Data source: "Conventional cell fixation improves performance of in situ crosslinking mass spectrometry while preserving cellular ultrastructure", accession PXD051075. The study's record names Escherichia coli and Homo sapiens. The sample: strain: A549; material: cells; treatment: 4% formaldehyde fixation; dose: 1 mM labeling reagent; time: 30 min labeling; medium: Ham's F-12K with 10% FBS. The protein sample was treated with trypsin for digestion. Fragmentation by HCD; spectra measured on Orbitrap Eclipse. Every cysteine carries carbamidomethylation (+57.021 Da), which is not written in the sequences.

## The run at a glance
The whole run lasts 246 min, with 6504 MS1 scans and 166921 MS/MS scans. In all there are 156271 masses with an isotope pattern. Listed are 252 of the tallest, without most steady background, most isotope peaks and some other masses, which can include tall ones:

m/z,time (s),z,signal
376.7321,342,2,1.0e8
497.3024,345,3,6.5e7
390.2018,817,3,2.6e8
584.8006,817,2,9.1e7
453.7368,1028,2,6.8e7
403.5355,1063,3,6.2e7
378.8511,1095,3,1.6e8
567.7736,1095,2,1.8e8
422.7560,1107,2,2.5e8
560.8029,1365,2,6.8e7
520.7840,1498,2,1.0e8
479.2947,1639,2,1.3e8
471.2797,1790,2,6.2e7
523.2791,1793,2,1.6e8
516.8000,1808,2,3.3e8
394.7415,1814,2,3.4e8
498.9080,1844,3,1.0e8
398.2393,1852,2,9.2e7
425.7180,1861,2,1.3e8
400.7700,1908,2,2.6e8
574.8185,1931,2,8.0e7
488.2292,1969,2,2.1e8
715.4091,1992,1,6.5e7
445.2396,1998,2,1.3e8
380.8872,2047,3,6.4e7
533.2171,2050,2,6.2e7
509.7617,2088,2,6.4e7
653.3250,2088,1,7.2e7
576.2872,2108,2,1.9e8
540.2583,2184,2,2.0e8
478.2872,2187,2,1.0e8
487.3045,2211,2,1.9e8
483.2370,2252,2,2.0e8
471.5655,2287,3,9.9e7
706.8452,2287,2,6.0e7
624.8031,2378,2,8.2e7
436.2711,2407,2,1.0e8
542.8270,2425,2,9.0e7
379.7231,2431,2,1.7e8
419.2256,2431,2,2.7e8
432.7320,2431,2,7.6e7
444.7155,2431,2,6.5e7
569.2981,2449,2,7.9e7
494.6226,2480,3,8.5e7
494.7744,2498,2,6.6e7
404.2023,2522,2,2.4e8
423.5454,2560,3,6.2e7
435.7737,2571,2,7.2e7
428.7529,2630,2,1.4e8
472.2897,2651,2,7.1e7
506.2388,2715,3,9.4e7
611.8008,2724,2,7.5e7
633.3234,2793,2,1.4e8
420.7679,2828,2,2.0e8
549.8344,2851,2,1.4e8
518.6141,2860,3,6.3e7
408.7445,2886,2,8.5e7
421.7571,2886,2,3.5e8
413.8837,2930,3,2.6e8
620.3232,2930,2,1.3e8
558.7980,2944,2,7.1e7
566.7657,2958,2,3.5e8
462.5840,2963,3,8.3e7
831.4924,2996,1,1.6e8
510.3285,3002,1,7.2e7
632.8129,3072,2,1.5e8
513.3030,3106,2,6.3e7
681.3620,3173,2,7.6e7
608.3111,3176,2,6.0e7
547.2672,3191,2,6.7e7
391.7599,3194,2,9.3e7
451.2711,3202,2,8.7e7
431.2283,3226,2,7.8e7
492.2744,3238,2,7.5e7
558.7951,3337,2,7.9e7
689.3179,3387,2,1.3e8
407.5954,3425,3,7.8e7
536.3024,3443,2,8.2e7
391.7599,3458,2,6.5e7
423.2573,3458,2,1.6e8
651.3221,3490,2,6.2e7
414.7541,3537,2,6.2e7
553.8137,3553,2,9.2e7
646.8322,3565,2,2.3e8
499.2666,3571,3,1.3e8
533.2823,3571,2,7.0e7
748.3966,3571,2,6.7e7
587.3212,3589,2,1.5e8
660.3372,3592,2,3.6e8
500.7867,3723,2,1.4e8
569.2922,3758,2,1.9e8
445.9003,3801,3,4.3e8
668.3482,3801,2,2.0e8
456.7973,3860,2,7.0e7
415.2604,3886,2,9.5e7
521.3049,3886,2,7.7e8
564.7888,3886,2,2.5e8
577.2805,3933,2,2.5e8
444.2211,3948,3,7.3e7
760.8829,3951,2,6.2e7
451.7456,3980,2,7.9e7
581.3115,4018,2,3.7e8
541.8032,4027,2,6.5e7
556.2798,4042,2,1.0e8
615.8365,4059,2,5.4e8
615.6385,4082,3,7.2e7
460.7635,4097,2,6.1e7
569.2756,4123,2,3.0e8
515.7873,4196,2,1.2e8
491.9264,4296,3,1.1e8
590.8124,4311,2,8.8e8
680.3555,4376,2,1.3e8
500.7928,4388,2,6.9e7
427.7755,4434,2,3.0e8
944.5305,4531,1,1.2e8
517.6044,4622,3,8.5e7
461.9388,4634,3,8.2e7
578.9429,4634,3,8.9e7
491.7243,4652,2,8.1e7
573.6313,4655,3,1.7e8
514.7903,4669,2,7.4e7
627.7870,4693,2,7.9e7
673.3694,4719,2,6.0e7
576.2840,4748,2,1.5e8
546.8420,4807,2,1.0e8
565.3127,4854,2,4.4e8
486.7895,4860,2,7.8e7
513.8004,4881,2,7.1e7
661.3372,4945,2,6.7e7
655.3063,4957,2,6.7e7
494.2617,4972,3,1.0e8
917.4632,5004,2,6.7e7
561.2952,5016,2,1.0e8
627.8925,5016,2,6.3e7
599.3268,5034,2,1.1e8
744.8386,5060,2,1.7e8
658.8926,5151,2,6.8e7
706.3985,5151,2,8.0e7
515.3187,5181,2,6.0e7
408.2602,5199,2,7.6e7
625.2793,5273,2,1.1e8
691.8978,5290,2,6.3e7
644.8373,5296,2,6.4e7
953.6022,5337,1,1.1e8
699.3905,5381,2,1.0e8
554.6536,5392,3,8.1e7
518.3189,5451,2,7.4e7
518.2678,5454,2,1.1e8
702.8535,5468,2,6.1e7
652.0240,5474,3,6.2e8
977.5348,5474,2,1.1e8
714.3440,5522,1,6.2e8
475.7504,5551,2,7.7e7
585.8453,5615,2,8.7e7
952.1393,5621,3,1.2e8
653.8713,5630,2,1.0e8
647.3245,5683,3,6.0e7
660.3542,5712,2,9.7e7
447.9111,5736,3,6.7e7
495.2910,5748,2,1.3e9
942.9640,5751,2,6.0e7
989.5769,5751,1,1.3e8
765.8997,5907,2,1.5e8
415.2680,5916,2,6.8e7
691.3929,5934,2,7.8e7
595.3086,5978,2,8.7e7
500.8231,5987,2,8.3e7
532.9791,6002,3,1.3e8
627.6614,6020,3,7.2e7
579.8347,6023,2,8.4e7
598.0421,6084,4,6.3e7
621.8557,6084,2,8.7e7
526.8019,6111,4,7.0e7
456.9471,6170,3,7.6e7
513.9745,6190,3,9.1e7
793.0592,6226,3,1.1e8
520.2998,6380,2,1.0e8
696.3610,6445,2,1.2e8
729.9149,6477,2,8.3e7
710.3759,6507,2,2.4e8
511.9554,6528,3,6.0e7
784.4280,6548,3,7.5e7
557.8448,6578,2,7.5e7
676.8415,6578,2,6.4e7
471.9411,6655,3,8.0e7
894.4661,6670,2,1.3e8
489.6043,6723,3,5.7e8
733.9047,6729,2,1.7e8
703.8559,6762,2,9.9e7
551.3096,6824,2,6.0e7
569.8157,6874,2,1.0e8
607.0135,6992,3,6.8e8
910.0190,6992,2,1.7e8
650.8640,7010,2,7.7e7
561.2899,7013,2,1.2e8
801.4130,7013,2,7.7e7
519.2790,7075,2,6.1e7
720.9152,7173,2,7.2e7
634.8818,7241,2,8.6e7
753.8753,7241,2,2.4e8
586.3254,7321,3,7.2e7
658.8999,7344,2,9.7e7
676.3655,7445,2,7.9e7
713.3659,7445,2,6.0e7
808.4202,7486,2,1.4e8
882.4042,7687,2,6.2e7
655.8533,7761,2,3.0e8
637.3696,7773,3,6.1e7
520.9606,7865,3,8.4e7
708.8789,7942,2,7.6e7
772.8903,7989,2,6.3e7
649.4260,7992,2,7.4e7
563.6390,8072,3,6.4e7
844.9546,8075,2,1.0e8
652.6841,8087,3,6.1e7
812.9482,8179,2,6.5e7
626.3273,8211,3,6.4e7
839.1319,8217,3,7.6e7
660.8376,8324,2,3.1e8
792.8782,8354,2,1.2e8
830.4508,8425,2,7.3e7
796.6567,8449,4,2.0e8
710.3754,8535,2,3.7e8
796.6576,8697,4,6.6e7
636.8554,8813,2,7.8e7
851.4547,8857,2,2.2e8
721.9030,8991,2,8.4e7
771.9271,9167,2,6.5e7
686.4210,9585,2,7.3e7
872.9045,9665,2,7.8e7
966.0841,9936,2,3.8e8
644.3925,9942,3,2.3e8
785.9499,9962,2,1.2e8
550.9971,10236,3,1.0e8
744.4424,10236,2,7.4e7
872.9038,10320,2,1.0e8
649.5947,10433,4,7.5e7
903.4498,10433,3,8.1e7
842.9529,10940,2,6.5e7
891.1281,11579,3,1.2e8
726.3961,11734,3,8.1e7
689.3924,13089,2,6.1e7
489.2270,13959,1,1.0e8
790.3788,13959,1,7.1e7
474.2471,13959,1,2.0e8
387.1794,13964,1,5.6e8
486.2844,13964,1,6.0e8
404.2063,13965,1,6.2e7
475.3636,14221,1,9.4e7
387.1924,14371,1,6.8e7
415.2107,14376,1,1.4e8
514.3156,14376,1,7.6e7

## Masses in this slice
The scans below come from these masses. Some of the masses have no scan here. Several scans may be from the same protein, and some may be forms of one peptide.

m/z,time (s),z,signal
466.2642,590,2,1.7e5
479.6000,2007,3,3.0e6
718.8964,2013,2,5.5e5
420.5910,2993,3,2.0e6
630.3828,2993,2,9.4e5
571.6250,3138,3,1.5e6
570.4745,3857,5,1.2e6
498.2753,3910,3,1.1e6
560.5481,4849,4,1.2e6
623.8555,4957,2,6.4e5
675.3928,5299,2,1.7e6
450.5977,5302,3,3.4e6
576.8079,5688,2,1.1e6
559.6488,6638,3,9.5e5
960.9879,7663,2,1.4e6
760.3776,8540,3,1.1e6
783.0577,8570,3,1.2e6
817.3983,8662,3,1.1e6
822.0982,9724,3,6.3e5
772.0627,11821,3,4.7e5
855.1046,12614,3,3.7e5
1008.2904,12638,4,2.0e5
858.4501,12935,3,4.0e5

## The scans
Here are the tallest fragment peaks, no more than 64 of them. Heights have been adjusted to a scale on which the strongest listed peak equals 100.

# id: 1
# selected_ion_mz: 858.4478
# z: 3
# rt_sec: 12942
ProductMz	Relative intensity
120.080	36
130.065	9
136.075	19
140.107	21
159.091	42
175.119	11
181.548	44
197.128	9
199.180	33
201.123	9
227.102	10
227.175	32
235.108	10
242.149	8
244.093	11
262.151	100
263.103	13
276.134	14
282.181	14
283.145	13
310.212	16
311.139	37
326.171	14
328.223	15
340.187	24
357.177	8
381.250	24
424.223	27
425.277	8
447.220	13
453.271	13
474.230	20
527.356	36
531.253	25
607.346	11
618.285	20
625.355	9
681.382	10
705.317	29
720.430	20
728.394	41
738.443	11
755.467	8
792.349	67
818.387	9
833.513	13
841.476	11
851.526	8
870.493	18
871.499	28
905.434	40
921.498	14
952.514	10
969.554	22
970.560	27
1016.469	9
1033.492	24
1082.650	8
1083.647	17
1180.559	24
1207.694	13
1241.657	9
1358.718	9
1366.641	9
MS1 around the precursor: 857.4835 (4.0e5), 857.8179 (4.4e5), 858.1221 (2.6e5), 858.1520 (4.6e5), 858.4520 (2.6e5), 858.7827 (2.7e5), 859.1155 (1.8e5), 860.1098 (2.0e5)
Call: LLTAPELILDQWFQLSSSGPN[+0.9840]SR - secure, 99%
Source protein: Extended synaptotagmin-1 (ESYT1, Q9BSJ8)
Assignments:
120.080 imm(F)
159.091 imm(W)
175.119 y1
199.180 a2
201.123 int LS
227.102 int PE
227.175 b2
242.149 int QL
244.093 int DQ
262.151 y2
276.134 int FQ
310.212 b3-H2O
328.223 b3
340.187 int PEL
357.177 int LDQ
381.250 b4-H2O
453.271 int PELI
474.230 y4
531.253 y5
607.346 b6-H2O
618.285 y6
625.355 b6
681.382 int PELILD
705.317 y7
720.430 b7-H2O
738.443 b7
792.349 y8
833.513 b8-H2O
851.526 b8
905.434 y9
1016.469 y10-NH3
1033.492 y10
1180.559 y11
1207.694 b11
1366.641 y12

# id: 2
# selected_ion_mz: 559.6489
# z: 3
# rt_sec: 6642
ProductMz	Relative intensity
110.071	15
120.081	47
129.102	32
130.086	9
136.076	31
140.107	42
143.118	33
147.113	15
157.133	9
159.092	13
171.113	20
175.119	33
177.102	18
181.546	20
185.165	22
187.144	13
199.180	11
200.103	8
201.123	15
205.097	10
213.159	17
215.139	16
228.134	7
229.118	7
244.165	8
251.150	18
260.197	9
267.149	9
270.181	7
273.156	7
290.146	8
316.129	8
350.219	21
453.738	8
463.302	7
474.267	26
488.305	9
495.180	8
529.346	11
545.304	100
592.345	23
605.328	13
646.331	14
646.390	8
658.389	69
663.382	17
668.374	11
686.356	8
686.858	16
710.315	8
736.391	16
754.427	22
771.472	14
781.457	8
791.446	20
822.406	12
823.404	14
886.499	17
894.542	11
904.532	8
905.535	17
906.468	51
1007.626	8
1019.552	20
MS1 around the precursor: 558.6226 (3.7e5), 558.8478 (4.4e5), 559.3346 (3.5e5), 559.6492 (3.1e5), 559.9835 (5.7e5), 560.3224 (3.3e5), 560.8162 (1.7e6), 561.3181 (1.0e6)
Call: IHVLEAQDLIAK[+56.0262]DR - probable, 90%
Source protein: Extended synaptotagmin-1 (ESYT1, Q9BSJ8)
Assignments:
110.071 imm(H)
175.119 y1
185.165 int VL-CO
200.103 int AQ
201.123 int DL-CO
213.159 int VL
229.118 int DL
251.150 b2
273.156 y4++
290.146 y2
350.219 b3
453.738 b8++
463.302 b4
474.267 y3
545.304 y4
592.345 b5
658.389 y5
663.382 b6
771.472 y6
791.446 b7
886.499 y7
906.468 b8
1019.552 b9

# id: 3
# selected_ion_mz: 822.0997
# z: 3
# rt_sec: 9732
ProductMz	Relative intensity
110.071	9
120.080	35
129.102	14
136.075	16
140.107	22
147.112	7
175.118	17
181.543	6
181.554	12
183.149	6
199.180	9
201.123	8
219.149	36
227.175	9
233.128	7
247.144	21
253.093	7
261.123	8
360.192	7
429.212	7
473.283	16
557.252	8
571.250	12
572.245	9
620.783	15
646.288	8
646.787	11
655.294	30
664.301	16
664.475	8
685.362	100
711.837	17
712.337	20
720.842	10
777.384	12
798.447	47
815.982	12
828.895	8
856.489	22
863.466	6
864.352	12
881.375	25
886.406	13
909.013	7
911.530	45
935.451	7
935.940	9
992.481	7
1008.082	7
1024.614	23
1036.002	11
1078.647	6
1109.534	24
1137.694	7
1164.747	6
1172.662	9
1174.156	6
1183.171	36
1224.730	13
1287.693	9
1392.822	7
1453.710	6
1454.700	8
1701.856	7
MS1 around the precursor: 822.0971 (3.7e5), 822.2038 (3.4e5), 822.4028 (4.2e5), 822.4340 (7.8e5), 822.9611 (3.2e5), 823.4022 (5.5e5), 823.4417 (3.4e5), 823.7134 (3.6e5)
Call: QN[+0.9840]GRDPPDPYVSLLLLPDK[+56.0262]NR - uncertain, 40% or other - uncertain, 60%
Source protein: Extended synaptotagmin-1 (ESYT1, Q9BSJ8), if the peptide is right
Assignments:
136.075 imm(Y)
175.118 y1
199.180 int LL-CO
201.123 int SL
227.175 int LL
233.128 int PY-CO
261.123 int PY
360.192 int PYV
473.283 y3
571.250 b10++
572.245 b5
620.783 b11++
655.294 b12-H2O++
664.301 b12++
685.362 y5
711.837 b13-H2O++
712.337 b13-H2O++ isotope
720.842 b13++
777.384 b14++
798.447 y6
864.352 b8-NH3
881.375 b8
911.530 y7
1024.614 y8
1137.694 y9
1224.730 y10

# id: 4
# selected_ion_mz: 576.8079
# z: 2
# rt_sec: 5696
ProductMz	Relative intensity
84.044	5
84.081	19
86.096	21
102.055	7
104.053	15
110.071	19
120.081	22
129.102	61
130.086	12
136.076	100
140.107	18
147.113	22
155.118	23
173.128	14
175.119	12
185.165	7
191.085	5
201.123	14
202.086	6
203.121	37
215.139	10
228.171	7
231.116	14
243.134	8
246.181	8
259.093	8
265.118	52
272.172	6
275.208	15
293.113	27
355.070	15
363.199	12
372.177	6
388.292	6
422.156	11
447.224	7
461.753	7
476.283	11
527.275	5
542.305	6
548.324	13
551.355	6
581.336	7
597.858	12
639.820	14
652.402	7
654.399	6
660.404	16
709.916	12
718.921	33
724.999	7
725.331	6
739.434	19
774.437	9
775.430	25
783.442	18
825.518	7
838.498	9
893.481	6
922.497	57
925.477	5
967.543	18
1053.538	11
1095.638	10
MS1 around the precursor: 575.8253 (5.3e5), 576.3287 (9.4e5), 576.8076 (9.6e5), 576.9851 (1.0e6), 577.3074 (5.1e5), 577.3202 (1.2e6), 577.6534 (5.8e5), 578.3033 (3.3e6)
Call: VMFDK[+56.0262]ITSR - probable, 90%
Source protein: Ribonucleoside-diphosphate reductase large subunit (RRM1, P23921)
Assignments:
86.096 imm(L/I)
104.053 imm(M)
120.081 imm(F)
175.119 y1
203.121 a2
231.116 b2
363.199 y3
447.224 int FDK[+56.0262]
461.753 y7++
476.283 y4
527.275 y8++
660.404 y5
775.430 y6
922.497 y7
1053.538 y8

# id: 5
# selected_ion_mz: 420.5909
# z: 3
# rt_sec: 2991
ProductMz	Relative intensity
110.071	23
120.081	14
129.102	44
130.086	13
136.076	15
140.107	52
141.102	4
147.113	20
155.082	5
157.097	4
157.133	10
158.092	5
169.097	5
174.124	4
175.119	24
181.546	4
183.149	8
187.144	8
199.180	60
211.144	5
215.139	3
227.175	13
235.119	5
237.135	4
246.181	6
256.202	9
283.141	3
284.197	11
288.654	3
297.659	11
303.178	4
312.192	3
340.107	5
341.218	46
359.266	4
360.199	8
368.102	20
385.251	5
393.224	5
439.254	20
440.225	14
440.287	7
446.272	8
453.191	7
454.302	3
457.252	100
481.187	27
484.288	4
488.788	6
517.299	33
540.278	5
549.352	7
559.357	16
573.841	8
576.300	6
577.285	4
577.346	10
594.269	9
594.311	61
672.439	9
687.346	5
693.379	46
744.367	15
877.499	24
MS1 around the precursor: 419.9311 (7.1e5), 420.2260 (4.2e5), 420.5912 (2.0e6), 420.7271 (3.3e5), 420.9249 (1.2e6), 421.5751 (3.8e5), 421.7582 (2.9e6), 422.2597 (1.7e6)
Call: IIGVK[+56.0262]VHPGQR - probable, 90%
Source protein: Extended synaptotagmin-1 (ESYT1, Q9BSJ8)
Assignments:
110.071 imm(H)
129.102 int GV-CO
155.082 int PG
157.097 int GV
158.092 y1-NH3
175.119 y1
199.180 a2
227.175 b2
235.119 int HP
237.135 int VH
256.202 a3
283.141 int PGQ
284.197 b3
297.659 y5++
303.178 y2
341.218 int GVK[+56.0262]
360.199 y3
439.254 y7++
440.225 y4-NH3
440.287 int GVK[+56.0262]V
454.302 int IGVK[+56.0262]
457.252 y4
488.788 y8++
517.299 y9++
573.841 y10++
577.285 y5-NH3
594.311 y5
693.379 y6
877.499 y7

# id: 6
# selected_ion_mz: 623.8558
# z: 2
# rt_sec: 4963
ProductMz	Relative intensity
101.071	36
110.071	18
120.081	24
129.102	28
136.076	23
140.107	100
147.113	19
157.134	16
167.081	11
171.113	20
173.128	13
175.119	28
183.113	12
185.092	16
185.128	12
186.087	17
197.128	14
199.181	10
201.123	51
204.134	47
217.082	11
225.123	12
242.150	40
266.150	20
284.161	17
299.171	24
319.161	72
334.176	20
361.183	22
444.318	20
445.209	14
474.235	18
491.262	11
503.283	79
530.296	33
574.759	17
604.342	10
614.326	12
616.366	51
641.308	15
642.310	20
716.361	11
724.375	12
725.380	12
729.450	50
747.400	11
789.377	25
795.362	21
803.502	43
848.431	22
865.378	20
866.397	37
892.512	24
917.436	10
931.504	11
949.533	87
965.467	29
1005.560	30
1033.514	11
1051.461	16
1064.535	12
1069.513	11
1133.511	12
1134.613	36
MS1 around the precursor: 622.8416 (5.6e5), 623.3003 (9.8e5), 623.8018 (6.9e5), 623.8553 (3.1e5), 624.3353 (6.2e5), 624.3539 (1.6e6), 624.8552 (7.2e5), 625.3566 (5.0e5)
Call: GK[+56.0262]SDPYVK[+56.0262]LK - outside chance, 35% or other - favoured, 65%
Source protein: Extended synaptotagmin-1 (ESYT1, Q9BSJ8), if the peptide is right
Assignments:
129.102 y1-H2O
136.076 imm(Y)
147.113 y1
225.123 b2-NH3
242.150 b2
444.318 y3
503.283 y8++
803.502 y6
1005.560 y8

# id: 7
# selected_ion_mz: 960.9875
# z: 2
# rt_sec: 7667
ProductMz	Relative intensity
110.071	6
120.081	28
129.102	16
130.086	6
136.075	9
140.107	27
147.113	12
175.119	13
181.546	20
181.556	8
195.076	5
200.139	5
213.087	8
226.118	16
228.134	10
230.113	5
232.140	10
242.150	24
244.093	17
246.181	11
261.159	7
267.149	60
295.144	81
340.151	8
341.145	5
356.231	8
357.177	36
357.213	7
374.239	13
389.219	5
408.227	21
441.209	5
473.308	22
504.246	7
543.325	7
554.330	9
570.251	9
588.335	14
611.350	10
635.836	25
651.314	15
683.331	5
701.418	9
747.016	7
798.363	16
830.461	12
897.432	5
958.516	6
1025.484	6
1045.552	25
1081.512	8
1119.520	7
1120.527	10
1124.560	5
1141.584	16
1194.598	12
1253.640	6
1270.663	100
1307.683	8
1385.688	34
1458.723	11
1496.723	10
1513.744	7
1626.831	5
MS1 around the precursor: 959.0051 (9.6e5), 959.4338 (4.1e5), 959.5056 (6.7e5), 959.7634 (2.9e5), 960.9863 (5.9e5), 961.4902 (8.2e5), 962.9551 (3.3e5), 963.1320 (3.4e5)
Call: FFLQDPQSQELDVQVK - secure, 99%
Source protein: Extended synaptotagmin-1 (ESYT1, Q9BSJ8)
Assignments:
120.081 imm(F)
129.102 y1-H2O
130.086 y1-NH3
147.113 y1
200.139 int VQ-CO
213.087 int DP
226.118 int PQ
228.134 int VQ
242.150 int LQ
244.093 int QD
246.181 y2
261.159 int FL
267.149 a2
295.144 b2
341.145 int QDP
356.231 y3-H2O
357.177 int LQD
357.213 y3-NH3
374.239 y3
389.219 int FLQ
408.227 b3
441.209 int PQSQ
473.308 y4
504.246 int FLQD
570.251 int PQSQE
588.335 y5
635.836 y11++
651.314 b5
683.331 int PQSQEL
701.418 y6
830.461 y7
958.516 y8
1045.552 y9
1253.640 y11-NH3
1270.663 y11
1385.688 y12
1496.723 y13-NH3
1513.744 y13
1626.831 y14

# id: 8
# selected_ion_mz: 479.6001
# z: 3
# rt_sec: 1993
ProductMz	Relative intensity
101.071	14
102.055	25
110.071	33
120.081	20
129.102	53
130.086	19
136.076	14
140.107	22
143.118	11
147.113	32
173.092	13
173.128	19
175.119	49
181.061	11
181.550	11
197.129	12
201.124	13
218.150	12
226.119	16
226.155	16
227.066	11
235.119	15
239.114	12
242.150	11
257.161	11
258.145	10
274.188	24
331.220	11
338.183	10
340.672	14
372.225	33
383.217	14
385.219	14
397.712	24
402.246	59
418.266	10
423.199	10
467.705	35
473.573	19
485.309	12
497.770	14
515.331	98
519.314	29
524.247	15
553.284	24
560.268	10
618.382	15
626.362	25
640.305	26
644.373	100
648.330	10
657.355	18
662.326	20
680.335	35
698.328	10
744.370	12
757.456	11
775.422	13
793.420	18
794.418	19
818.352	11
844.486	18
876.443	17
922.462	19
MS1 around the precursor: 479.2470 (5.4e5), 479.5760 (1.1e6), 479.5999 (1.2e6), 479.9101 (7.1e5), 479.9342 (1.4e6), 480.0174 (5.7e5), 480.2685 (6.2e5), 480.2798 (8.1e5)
Call: KPHTESLELQVR - secure, 99%
Source protein: Extended synaptotagmin-1 (ESYT1, Q9BSJ8)
Assignments:
101.071 imm(Q)
102.055 imm(E)
110.071 imm(H)
173.128 int SL-CO
175.119 y1
201.124 int SL
226.155 b2
235.119 int PH
239.114 int HT
242.150 int LQ
257.161 y2-NH3
274.188 y2
340.672 b6++
385.219 y3-NH3
402.246 y3
515.331 y4
626.362 y5-H2O
644.373 y5
662.326 b6-H2O
680.335 b6
757.456 y6
793.420 b7
844.486 y7
922.462 b8
Looks chimeric with: QDAQSLHGDIPQK, charge 3, m/z 479.58; its peaks: y1 147.113, y3 372.225, y4 485.309, y6 657.355, y7 794.418

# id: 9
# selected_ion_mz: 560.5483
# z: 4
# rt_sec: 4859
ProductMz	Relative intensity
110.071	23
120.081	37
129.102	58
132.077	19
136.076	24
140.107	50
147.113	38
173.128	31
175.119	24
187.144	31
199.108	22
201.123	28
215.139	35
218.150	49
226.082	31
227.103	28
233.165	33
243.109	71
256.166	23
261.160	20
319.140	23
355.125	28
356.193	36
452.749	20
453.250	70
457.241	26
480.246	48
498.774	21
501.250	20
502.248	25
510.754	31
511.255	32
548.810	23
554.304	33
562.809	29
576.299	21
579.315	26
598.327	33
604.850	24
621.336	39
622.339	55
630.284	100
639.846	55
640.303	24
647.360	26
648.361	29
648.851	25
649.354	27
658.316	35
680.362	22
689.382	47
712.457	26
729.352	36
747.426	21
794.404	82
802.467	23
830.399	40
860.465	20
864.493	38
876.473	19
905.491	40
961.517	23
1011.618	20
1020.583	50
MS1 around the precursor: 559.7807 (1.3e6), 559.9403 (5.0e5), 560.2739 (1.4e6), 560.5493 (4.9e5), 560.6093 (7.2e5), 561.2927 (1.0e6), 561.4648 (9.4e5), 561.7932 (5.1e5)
Call: K[+56.0262]GTK[+56.0262]HLSPYATLTVGDSSHK - outside chance, 30% or other - favoured, 70%
Source protein: Extended synaptotagmin-1 (ESYT1, Q9BSJ8), if the peptide is right
Assignments:
110.071 imm(H)
129.102 y1-H2O
136.076 imm(Y)
147.113 y1
562.809 b9++
598.327 b10++
630.284 y6
639.846 b11-H2O++
648.851 b11++
649.354 b11++ isotope
729.352 y7
830.399 y8
864.493 b7

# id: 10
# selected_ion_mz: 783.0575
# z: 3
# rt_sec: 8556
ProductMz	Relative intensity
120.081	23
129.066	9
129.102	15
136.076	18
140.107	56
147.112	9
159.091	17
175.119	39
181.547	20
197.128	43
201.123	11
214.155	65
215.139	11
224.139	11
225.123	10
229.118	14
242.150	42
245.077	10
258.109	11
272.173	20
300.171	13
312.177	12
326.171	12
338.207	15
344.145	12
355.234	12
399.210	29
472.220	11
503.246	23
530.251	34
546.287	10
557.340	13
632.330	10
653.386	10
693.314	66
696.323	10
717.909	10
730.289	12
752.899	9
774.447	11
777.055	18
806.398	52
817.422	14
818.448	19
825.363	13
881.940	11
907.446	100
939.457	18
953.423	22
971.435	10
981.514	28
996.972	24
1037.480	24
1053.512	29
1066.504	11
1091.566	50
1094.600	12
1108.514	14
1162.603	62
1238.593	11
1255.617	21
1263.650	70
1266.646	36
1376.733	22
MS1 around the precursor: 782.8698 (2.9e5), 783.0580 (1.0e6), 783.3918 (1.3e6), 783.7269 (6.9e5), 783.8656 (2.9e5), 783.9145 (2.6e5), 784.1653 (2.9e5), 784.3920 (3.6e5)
Call: QLLDDEEQLTAK[+56.0262]TLYMSHR - probable, 90%
Source protein: Extended synaptotagmin-1 (ESYT1, Q9BSJ8)
Assignments:
136.076 imm(Y)
175.119 y1
197.128 int LT-H2O
201.123 int LD-CO
214.155 a2
215.139 int LT
224.139 b2-H2O
225.123 b2-NH3
229.118 int LD
242.150 b2
245.077 int DE
258.109 int EQ
312.177 y2
338.207 b3-NH3
344.145 int LDD
355.234 b3
399.210 y3
530.251 y4
546.287 y8++
632.330 y10++
693.314 y5
696.323 b6-H2O
752.899 y12++
777.055 parent-H2O+++
806.398 y6
817.422 y13++
825.363 b7-H2O
881.940 y14++
907.446 y7
939.457 y15++
953.423 b8-H2O
971.435 b8
996.972 y16++
1053.512 y17++
1066.504 b9-H2O
1091.566 y8
1162.603 y9
1238.593 b11-H2O
1263.650 y10
1376.733 y11

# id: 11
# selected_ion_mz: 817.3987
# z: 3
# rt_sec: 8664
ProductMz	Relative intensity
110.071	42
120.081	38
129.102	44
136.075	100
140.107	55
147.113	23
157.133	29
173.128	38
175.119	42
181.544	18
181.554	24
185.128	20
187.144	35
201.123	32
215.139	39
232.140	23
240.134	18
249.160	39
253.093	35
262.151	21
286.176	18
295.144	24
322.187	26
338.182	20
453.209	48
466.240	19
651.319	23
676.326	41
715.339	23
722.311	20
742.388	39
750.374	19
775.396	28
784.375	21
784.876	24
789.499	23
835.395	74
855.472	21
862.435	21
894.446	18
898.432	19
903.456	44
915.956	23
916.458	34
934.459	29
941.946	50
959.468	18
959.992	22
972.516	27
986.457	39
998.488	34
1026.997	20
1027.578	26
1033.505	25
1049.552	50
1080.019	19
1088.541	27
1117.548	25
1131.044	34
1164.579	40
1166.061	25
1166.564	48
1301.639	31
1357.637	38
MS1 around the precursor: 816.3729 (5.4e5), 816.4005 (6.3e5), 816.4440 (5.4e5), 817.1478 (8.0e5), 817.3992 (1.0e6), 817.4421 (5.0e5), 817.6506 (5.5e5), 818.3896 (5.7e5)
Call: FFLQDPQSQELDVQVK[+56.0262]DDSR - uncertain, 40% or other - uncertain, 60%
Source protein: Extended synaptotagmin-1 (ESYT1, Q9BSJ8), if the peptide is right
Assignments:
120.081 imm(F)
175.119 y1
262.151 y2
295.144 b2
651.319 b5
676.326 y5
775.396 y6
903.456 y7
1117.548 y9

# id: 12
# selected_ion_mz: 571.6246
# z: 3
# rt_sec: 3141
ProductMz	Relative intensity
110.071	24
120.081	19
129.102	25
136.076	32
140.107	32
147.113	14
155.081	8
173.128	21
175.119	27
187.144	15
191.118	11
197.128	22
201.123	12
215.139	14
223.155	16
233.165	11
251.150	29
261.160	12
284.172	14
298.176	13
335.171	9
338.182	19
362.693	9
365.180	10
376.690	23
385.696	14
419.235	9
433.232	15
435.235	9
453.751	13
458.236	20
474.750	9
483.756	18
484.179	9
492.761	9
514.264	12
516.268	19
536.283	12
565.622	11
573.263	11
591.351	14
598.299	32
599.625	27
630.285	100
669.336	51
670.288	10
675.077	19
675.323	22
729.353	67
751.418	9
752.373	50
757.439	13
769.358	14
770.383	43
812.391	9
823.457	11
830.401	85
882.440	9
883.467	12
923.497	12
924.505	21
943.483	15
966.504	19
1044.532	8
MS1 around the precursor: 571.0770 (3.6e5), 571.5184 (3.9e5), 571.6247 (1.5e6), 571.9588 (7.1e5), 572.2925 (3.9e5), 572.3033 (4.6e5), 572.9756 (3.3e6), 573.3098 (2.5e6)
Call: HLSPYATLTVGDSSHK - secure, 99%
Source protein: Extended synaptotagmin-1 (ESYT1, Q9BSJ8)
Assignments:
110.071 imm(H)
129.102 y1-H2O
136.076 imm(Y)
147.113 y1
173.128 int LS-CO
187.144 int TL-CO
197.128 int TL-H2O
201.123 int LS
215.139 int TL
223.155 a2
251.150 b2
284.172 y2
298.176 int LSP
335.171 b6++
338.182 b3
365.180 y7++
376.690 b7-H2O++
385.696 b7++
433.232 b8-H2O++
435.235 b4
458.236 y4
483.756 b9-H2O++
492.761 b9++
565.622 parent-H2O+++
573.263 y5
598.299 b5
630.285 y6
669.336 b6
729.353 y7
752.373 b7-H2O
770.383 b7
812.391 y8-H2O
830.401 y8
883.467 b8
943.483 y9
966.504 b9-H2O
1044.532 y10

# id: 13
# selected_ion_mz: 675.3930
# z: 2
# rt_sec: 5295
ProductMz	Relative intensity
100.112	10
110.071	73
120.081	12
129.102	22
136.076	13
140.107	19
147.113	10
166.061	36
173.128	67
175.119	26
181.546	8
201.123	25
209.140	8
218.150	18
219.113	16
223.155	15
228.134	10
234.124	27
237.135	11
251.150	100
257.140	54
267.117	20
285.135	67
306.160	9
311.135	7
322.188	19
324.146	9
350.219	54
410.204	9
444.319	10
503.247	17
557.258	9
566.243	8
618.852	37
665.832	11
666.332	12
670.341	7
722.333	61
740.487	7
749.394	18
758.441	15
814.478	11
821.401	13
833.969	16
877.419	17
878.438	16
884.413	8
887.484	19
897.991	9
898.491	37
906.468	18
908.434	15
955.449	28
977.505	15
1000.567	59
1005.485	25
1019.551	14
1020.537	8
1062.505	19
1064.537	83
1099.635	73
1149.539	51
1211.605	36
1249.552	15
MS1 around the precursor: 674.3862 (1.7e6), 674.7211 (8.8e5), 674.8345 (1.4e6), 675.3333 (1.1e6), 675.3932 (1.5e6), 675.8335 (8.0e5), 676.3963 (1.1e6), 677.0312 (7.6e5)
Relative to scan 2, the neutral mass is about 327.15 Da lighter. The peaks in common include scan 2's b2, b3, b8 and b9. Shifted by that mass: scan 2's y3 to 147.113 (y1 here), y4 to 218.150 (y2 here), y6 to 444.319 (y4 here).
Call: IHVLEAQDLIAK - secure, 99%
Source protein: Extended synaptotagmin-1 (ESYT1, Q9BSJ8)
Assignments:
110.071 imm(H)
129.102 y1-H2O
147.113 y1
201.123 y2-NH3
218.150 y2
223.155 a2
251.150 b2
350.219 b3
444.319 y4
618.852 y11++
758.441 y7
887.484 y8
906.468 b8
1000.567 y9
1019.551 b9
1099.635 y10
Looks chimeric with: HFSVEGQLEFR, charge 2, m/z 674.83; its peaks: y1 175.119, b2 285.135, y2 322.188, y6 749.394, y7 878.438, y8 977.505, y9 1064.537, y10 1211.605

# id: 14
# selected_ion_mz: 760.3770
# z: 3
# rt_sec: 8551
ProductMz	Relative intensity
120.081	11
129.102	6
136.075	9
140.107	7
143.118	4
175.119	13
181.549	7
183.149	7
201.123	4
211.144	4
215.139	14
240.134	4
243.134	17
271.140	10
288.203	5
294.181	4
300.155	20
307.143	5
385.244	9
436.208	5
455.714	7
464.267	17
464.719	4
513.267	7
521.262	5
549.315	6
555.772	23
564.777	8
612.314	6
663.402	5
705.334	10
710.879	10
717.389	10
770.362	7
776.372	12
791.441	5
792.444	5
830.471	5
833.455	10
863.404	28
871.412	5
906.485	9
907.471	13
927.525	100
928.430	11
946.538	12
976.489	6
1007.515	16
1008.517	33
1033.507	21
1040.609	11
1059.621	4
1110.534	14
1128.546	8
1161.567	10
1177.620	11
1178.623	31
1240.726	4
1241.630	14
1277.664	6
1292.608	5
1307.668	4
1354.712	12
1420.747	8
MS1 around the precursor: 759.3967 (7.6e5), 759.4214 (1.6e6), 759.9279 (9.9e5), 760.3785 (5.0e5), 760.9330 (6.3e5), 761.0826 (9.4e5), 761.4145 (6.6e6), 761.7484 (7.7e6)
Call: AAQLEPITYMQGLSACEQIR - secure, 99%
Source protein: Rho-related GTP-binding protein RhoF (RHOF, Q9HBH0)
Assignments:
136.075 imm(Y)
175.119 y1
271.140 b3
288.203 y2
513.267 b5
705.334 y5
776.372 y6
863.404 y7
976.489 y8
1033.507 y9
1161.567 y10
1292.608 y11

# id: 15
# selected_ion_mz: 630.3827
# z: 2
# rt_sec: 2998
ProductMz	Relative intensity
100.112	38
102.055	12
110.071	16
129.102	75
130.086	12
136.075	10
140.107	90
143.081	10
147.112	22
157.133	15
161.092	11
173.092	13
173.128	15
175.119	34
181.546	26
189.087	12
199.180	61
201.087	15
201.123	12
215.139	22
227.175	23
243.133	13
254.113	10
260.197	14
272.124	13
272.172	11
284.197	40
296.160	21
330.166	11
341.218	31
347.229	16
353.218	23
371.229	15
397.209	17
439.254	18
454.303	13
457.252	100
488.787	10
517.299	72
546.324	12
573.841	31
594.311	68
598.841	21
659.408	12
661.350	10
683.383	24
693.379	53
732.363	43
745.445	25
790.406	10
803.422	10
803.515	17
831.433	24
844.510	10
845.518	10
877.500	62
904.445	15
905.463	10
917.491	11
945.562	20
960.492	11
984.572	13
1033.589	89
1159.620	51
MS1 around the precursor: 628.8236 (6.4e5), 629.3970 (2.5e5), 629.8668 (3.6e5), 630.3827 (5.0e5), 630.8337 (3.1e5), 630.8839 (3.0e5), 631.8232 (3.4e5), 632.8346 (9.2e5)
Same neutral mass as scan 5, at another charge and at about the same time. Shared peaks include that scan's y4, y5, y6, y7, y7++, y8++, y9++ and y10++.
Call: IIGVK[+56.0262]VHPGQR - probable, 90%
Source protein: Extended synaptotagmin-1 (ESYT1, Q9BSJ8)
Assignments:
110.071 imm(H)
175.119 y1
199.180 a2
227.175 b2
284.197 b3
341.218 int GVK[+56.0262]
439.254 y7++
454.303 int IGVK[+56.0262]
457.252 y4
488.787 y8++
517.299 y9++
573.841 y10++
594.311 y5
693.379 y6
803.515 b7
877.500 y7
1033.589 y9

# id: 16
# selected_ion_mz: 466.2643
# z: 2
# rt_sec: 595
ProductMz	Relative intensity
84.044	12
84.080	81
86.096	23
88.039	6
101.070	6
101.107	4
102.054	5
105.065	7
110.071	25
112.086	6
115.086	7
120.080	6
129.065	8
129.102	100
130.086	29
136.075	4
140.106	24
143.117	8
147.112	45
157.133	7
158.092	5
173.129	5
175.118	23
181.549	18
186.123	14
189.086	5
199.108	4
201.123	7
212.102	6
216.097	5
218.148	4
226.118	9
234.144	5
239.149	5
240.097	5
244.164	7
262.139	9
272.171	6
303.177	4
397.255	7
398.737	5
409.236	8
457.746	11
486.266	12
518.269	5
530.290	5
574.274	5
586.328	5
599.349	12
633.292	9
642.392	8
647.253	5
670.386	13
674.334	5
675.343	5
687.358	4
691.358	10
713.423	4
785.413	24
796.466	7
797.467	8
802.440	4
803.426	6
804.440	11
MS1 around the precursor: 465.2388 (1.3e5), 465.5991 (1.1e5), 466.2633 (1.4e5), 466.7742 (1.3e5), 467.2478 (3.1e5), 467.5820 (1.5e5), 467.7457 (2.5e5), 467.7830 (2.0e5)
Call: TDLRK[+56.0262]DK - uncertain, 55% or ELRSALDK - outside chance, 5% or TDRLK[+56.0262]DK - outside chance, 5% or other - outside chance, 35%
Source protein: Rho-related GTP-binding protein RhoF (RHOF, Q9HBH0) (or a close relative), if the peptide is right
Assignments, assuming the first:
84.080 imm(K-NH3)
86.096 imm(L/I)
88.039 imm(D)
101.107 imm(K)
112.086 imm(R-NH3)
129.102 y1-H2O
130.086 y1-NH3
147.112 y1
189.086 a2
262.139 y2
457.746 parent-NH3++
486.266 b4
642.392 a5
670.386 b5
785.413 b6

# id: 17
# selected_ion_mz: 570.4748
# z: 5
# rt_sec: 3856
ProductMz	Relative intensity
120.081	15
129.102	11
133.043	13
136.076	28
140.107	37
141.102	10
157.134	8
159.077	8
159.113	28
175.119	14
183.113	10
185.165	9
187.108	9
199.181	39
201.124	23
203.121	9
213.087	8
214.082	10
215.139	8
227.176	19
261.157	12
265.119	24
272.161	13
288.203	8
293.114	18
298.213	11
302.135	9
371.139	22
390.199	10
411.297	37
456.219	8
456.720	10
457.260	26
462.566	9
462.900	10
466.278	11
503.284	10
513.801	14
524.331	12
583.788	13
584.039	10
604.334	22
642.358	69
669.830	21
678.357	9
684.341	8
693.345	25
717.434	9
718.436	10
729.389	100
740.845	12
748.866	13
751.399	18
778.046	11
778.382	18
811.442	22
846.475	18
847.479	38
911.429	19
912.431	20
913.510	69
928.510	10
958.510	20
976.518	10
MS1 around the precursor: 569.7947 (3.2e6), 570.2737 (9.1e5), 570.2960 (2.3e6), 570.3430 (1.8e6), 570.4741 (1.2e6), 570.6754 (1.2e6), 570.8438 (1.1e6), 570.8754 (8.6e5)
Call: GSSVDAPPRPCHTTPDSQFGTEHVLR - probable, 90%
Source protein: Extended synaptotagmin-1 (ESYT1, Q9BSJ8)
Assignments:
120.081 imm(F)
133.043 imm(C(cam))
175.119 y1
214.082 b3-H2O
288.203 y2
462.566 y12+++
462.900 y12+++ isotope
524.331 y4
684.341 y12-H2O++
693.345 y12++
778.046 y20+++
778.382 y20+++ isotope
811.442 y7
958.510 y8

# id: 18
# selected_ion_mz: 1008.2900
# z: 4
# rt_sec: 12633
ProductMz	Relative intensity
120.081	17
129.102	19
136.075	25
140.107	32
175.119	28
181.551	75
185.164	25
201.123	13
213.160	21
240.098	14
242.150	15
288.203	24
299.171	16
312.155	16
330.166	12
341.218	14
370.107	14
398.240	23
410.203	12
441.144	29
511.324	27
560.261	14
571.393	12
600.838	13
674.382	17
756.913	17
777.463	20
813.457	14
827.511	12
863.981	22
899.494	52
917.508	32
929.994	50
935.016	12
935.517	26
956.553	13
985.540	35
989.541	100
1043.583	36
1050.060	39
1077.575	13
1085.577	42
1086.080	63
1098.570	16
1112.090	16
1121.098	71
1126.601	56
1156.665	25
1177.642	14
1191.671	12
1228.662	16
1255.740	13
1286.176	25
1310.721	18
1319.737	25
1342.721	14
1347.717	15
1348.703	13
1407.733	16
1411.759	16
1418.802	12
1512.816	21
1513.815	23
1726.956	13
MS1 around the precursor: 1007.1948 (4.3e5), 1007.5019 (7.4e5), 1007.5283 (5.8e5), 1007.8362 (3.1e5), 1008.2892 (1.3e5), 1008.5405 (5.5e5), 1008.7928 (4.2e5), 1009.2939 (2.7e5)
Call: VIQGLYSGVTTVELDTLAAETAATLTTK[+56.0262]HPDYAILAAR - probable, 90%
Source protein: Ribonucleoside-diphosphate reductase large subunit (RRM1, P23921)
Assignments:
136.075 imm(Y)
175.119 y1
185.164 a2
201.123 int VT
213.160 b2
242.150 int IQ
299.171 int IQG
312.155 int TVE-H2O
330.166 int TVE
341.218 b3
398.240 b4
511.324 b5
674.382 b6
756.913 y13++
777.463 y7
813.457 y14++
863.981 y15++
899.494 y16++
917.508 b9
935.016 y17++
935.517 y17++ isotope
985.540 y18++
989.541 y9
1050.060 y19++
1085.577 y20++
1086.080 y20++ isotope
1112.090 y21-H2O++
1121.098 y21++
1126.601 y10
1177.642 y22++
1310.721 y11
1347.717 b13
1411.759 y12
1512.816 y13
1513.815 y13 isotope
1726.956 y15

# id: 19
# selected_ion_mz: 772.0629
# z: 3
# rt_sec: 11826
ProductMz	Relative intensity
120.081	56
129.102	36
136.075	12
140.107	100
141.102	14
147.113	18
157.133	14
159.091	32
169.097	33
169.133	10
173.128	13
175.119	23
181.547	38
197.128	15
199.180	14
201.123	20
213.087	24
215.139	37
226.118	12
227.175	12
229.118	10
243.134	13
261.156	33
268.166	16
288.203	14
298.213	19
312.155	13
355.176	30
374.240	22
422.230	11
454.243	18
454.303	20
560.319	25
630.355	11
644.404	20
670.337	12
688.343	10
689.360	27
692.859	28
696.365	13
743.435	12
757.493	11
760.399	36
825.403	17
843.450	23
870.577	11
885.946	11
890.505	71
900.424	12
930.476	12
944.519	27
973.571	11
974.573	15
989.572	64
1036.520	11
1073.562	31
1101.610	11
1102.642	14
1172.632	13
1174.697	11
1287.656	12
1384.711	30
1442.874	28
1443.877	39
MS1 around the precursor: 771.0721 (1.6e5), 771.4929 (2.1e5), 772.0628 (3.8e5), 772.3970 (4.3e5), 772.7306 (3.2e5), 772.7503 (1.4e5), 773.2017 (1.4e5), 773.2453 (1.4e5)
Call: ELPAWVSFPDVEK[+56.0262]AEWLNK - probable, 90%
Source protein: Extended synaptotagmin-1 (ESYT1, Q9BSJ8)
Assignments:
120.081 imm(F)
129.102 y1-H2O
147.113 y1
159.091 imm(W)
215.139 a2
243.134 b2
261.156 y2
312.155 int PDV
355.176 int PAW
374.240 y3
454.243 int PAWV
560.319 y4
688.343 int PAWVSF
689.360 y5
692.859 y11++
696.365 b6
760.399 y6
930.476 b8
944.519 y7
1036.520 y17++
1073.562 y8
1172.632 y9
1287.656 y10
1384.711 y11

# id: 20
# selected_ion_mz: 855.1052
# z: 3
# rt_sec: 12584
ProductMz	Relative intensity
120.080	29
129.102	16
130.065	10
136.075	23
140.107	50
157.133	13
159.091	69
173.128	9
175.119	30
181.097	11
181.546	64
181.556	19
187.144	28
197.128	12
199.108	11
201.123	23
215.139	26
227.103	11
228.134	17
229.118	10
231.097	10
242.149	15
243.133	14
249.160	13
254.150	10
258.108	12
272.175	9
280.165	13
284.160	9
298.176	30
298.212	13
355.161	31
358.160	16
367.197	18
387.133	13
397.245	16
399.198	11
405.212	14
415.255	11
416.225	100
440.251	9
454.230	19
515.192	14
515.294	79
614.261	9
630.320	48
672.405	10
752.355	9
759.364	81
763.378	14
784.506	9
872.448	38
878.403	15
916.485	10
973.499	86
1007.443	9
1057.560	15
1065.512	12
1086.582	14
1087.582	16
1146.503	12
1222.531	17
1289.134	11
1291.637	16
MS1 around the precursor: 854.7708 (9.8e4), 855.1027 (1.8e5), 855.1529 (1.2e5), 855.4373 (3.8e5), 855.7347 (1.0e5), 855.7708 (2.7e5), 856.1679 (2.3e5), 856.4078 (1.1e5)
Call: LTTVLN[+0.9840]SGFLDEWLTLEDVPSGR - favoured, 75% or LTTVLNSGFLDEWLTLEDVPSGR at M+1 - outside chance, 15%
Source protein: Extended synaptotagmin-1 (ESYT1, Q9BSJ8)
Assignments, assuming the first:
120.080 imm(F)
159.091 imm(W)
173.128 int TV-CO
175.119 y1
187.144 a2
197.128 b2-H2O
201.123 int TV
215.139 b2
229.118 int LN[+0.9840]
243.133 int LE
284.160 int VPS
298.176 b3-H2O
358.160 int LDE
397.245 b4-H2O
399.198 y4-NH3
405.212 int SGFL
415.255 b4
416.225 y4
515.294 y5
630.320 y6
759.364 y7
872.448 y8
916.485 b9-H2O
973.499 y9
1086.582 y10
1087.582 y10 isotope
1291.637 b12

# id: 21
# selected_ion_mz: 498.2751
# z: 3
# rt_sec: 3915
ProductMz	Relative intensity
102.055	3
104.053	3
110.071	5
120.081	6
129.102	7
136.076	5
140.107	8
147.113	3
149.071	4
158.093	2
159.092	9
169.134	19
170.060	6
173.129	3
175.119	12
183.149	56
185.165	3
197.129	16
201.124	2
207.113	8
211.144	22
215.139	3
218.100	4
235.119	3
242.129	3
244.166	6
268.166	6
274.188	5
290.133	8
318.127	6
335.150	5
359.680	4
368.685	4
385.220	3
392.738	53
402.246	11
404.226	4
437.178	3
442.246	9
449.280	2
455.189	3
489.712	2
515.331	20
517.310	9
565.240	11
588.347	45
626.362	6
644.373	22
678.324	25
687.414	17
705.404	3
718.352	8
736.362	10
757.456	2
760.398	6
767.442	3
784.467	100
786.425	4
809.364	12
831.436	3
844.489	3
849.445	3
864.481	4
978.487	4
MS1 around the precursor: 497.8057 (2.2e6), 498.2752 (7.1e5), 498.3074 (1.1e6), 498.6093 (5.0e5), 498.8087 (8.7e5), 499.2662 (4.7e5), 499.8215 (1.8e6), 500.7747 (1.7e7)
Relative to scan 8, the neutral mass is about 56.03 Da heavier. Shared peaks include that scan's y1, y2, y3, y4, y5, y6 and y7. Moved by the same mass, divided by the ion's charge: scan 8's b6 to 736.362, b6++ to 368.685, b7 to 849.445, b8 to 978.487.
Call: K[+56.0262]PHTESLELQVR - favoured, 70% or other - outside chance, 30%
Source protein: Extended synaptotagmin-1 (ESYT1, Q9BSJ8), if the peptide is right
Assignments:
102.055 imm(E)
110.071 imm(H)
158.093 y1-NH3
175.119 y1
274.188 y2
359.680 b6-H2O++
368.685 b6++
385.220 y3-NH3
402.246 y3
515.331 y4
626.362 y5-H2O
644.373 y5
718.352 b6-H2O
736.362 b6
757.456 y6
831.436 b7-H2O
844.489 y7
849.445 b7
978.487 b8

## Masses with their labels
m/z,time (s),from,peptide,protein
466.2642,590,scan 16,TDLRK[+56.0262]DK (uncertain),"RHOF (or a close relative), if the peptide is right"
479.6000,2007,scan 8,KPHTESLELQVR,ESYT1
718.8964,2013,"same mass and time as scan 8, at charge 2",KPHTESLELQVR,ESYT1
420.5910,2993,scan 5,IIGVK[+56.0262]VHPGQR,ESYT1
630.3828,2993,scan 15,IIGVK[+56.0262]VHPGQR,ESYT1
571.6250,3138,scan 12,HLSPYATLTVGDSSHK,ESYT1
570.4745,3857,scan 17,GSSVDAPPRPCHTTPDSQFGTEHVLR,ESYT1
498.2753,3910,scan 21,K[+56.0262]PHTESLELQVR (uncertain),"ESYT1, if the peptide is right"
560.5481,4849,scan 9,K[+56.0262]GTK[+56.0262]HLSPYATLTVGDSSHK (only a guess),"ESYT1, if the peptide is right"
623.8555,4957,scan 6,GK[+56.0262]SDPYVK[+56.0262]LK (only a guess),"ESYT1, if the peptide is right"
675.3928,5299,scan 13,IHVLEAQDLIAK,ESYT1
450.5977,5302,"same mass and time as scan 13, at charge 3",IHVLEAQDLIAK,ESYT1
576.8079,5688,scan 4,VMFDK[+56.0262]ITSR,RRM1
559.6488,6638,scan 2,IHVLEAQDLIAK[+56.0262]DR,ESYT1
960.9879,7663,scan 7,FFLQDPQSQELDVQVK,ESYT1
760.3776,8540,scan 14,AAQLEPITYMQGLSACEQIR,RHOF
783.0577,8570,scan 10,QLLDDEEQLTAK[+56.0262]TLYMSHR,ESYT1
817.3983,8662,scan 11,FFLQDPQSQELDVQVK[+56.0262]DDSR (only a guess),"ESYT1, if the peptide is right"
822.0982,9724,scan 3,QN[+0.9840]GRDPPDPYVSLLLLPDK[+56.0262]NR (only a guess),"ESYT1, if the peptide is right"
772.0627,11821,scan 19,ELPAWVSFPDVEK[+56.0262]AEWLNK,ESYT1
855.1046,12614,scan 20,LTTVLN[+0.9840]SGFLDEWLTLEDVPSGR (uncertain),ESYT1
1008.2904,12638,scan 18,VIQGLYSGVTTVELDTLAAETAATLTTK[+56.0262]HPDYAILAAR,RRM1
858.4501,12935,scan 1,LLTAPELILDQWFQLSSSGPN[+0.9840]SR,ESYT1

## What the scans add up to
- Scans 1, 2, 5, 7, 8, 10, 12, 13, 15, 17, 19 and 20: 11 peptides of Extended synaptotagmin-1 (ESYT1, Q9BSJ8). These scans cover residues 107-144, 193-203, 531-546, 564-586, 625-664, 738-760, 818-833 and 855-866 of its 1104 residues. Scans 3, 6, 9, 11 and 21 may belong here too.
- Scans 4 and 18: 2 peptides of Ribonucleoside-diphosphate reductase large subunit (RRM1, P23921). These scans cover residues 13-21 and 43-80 of its 792 residues.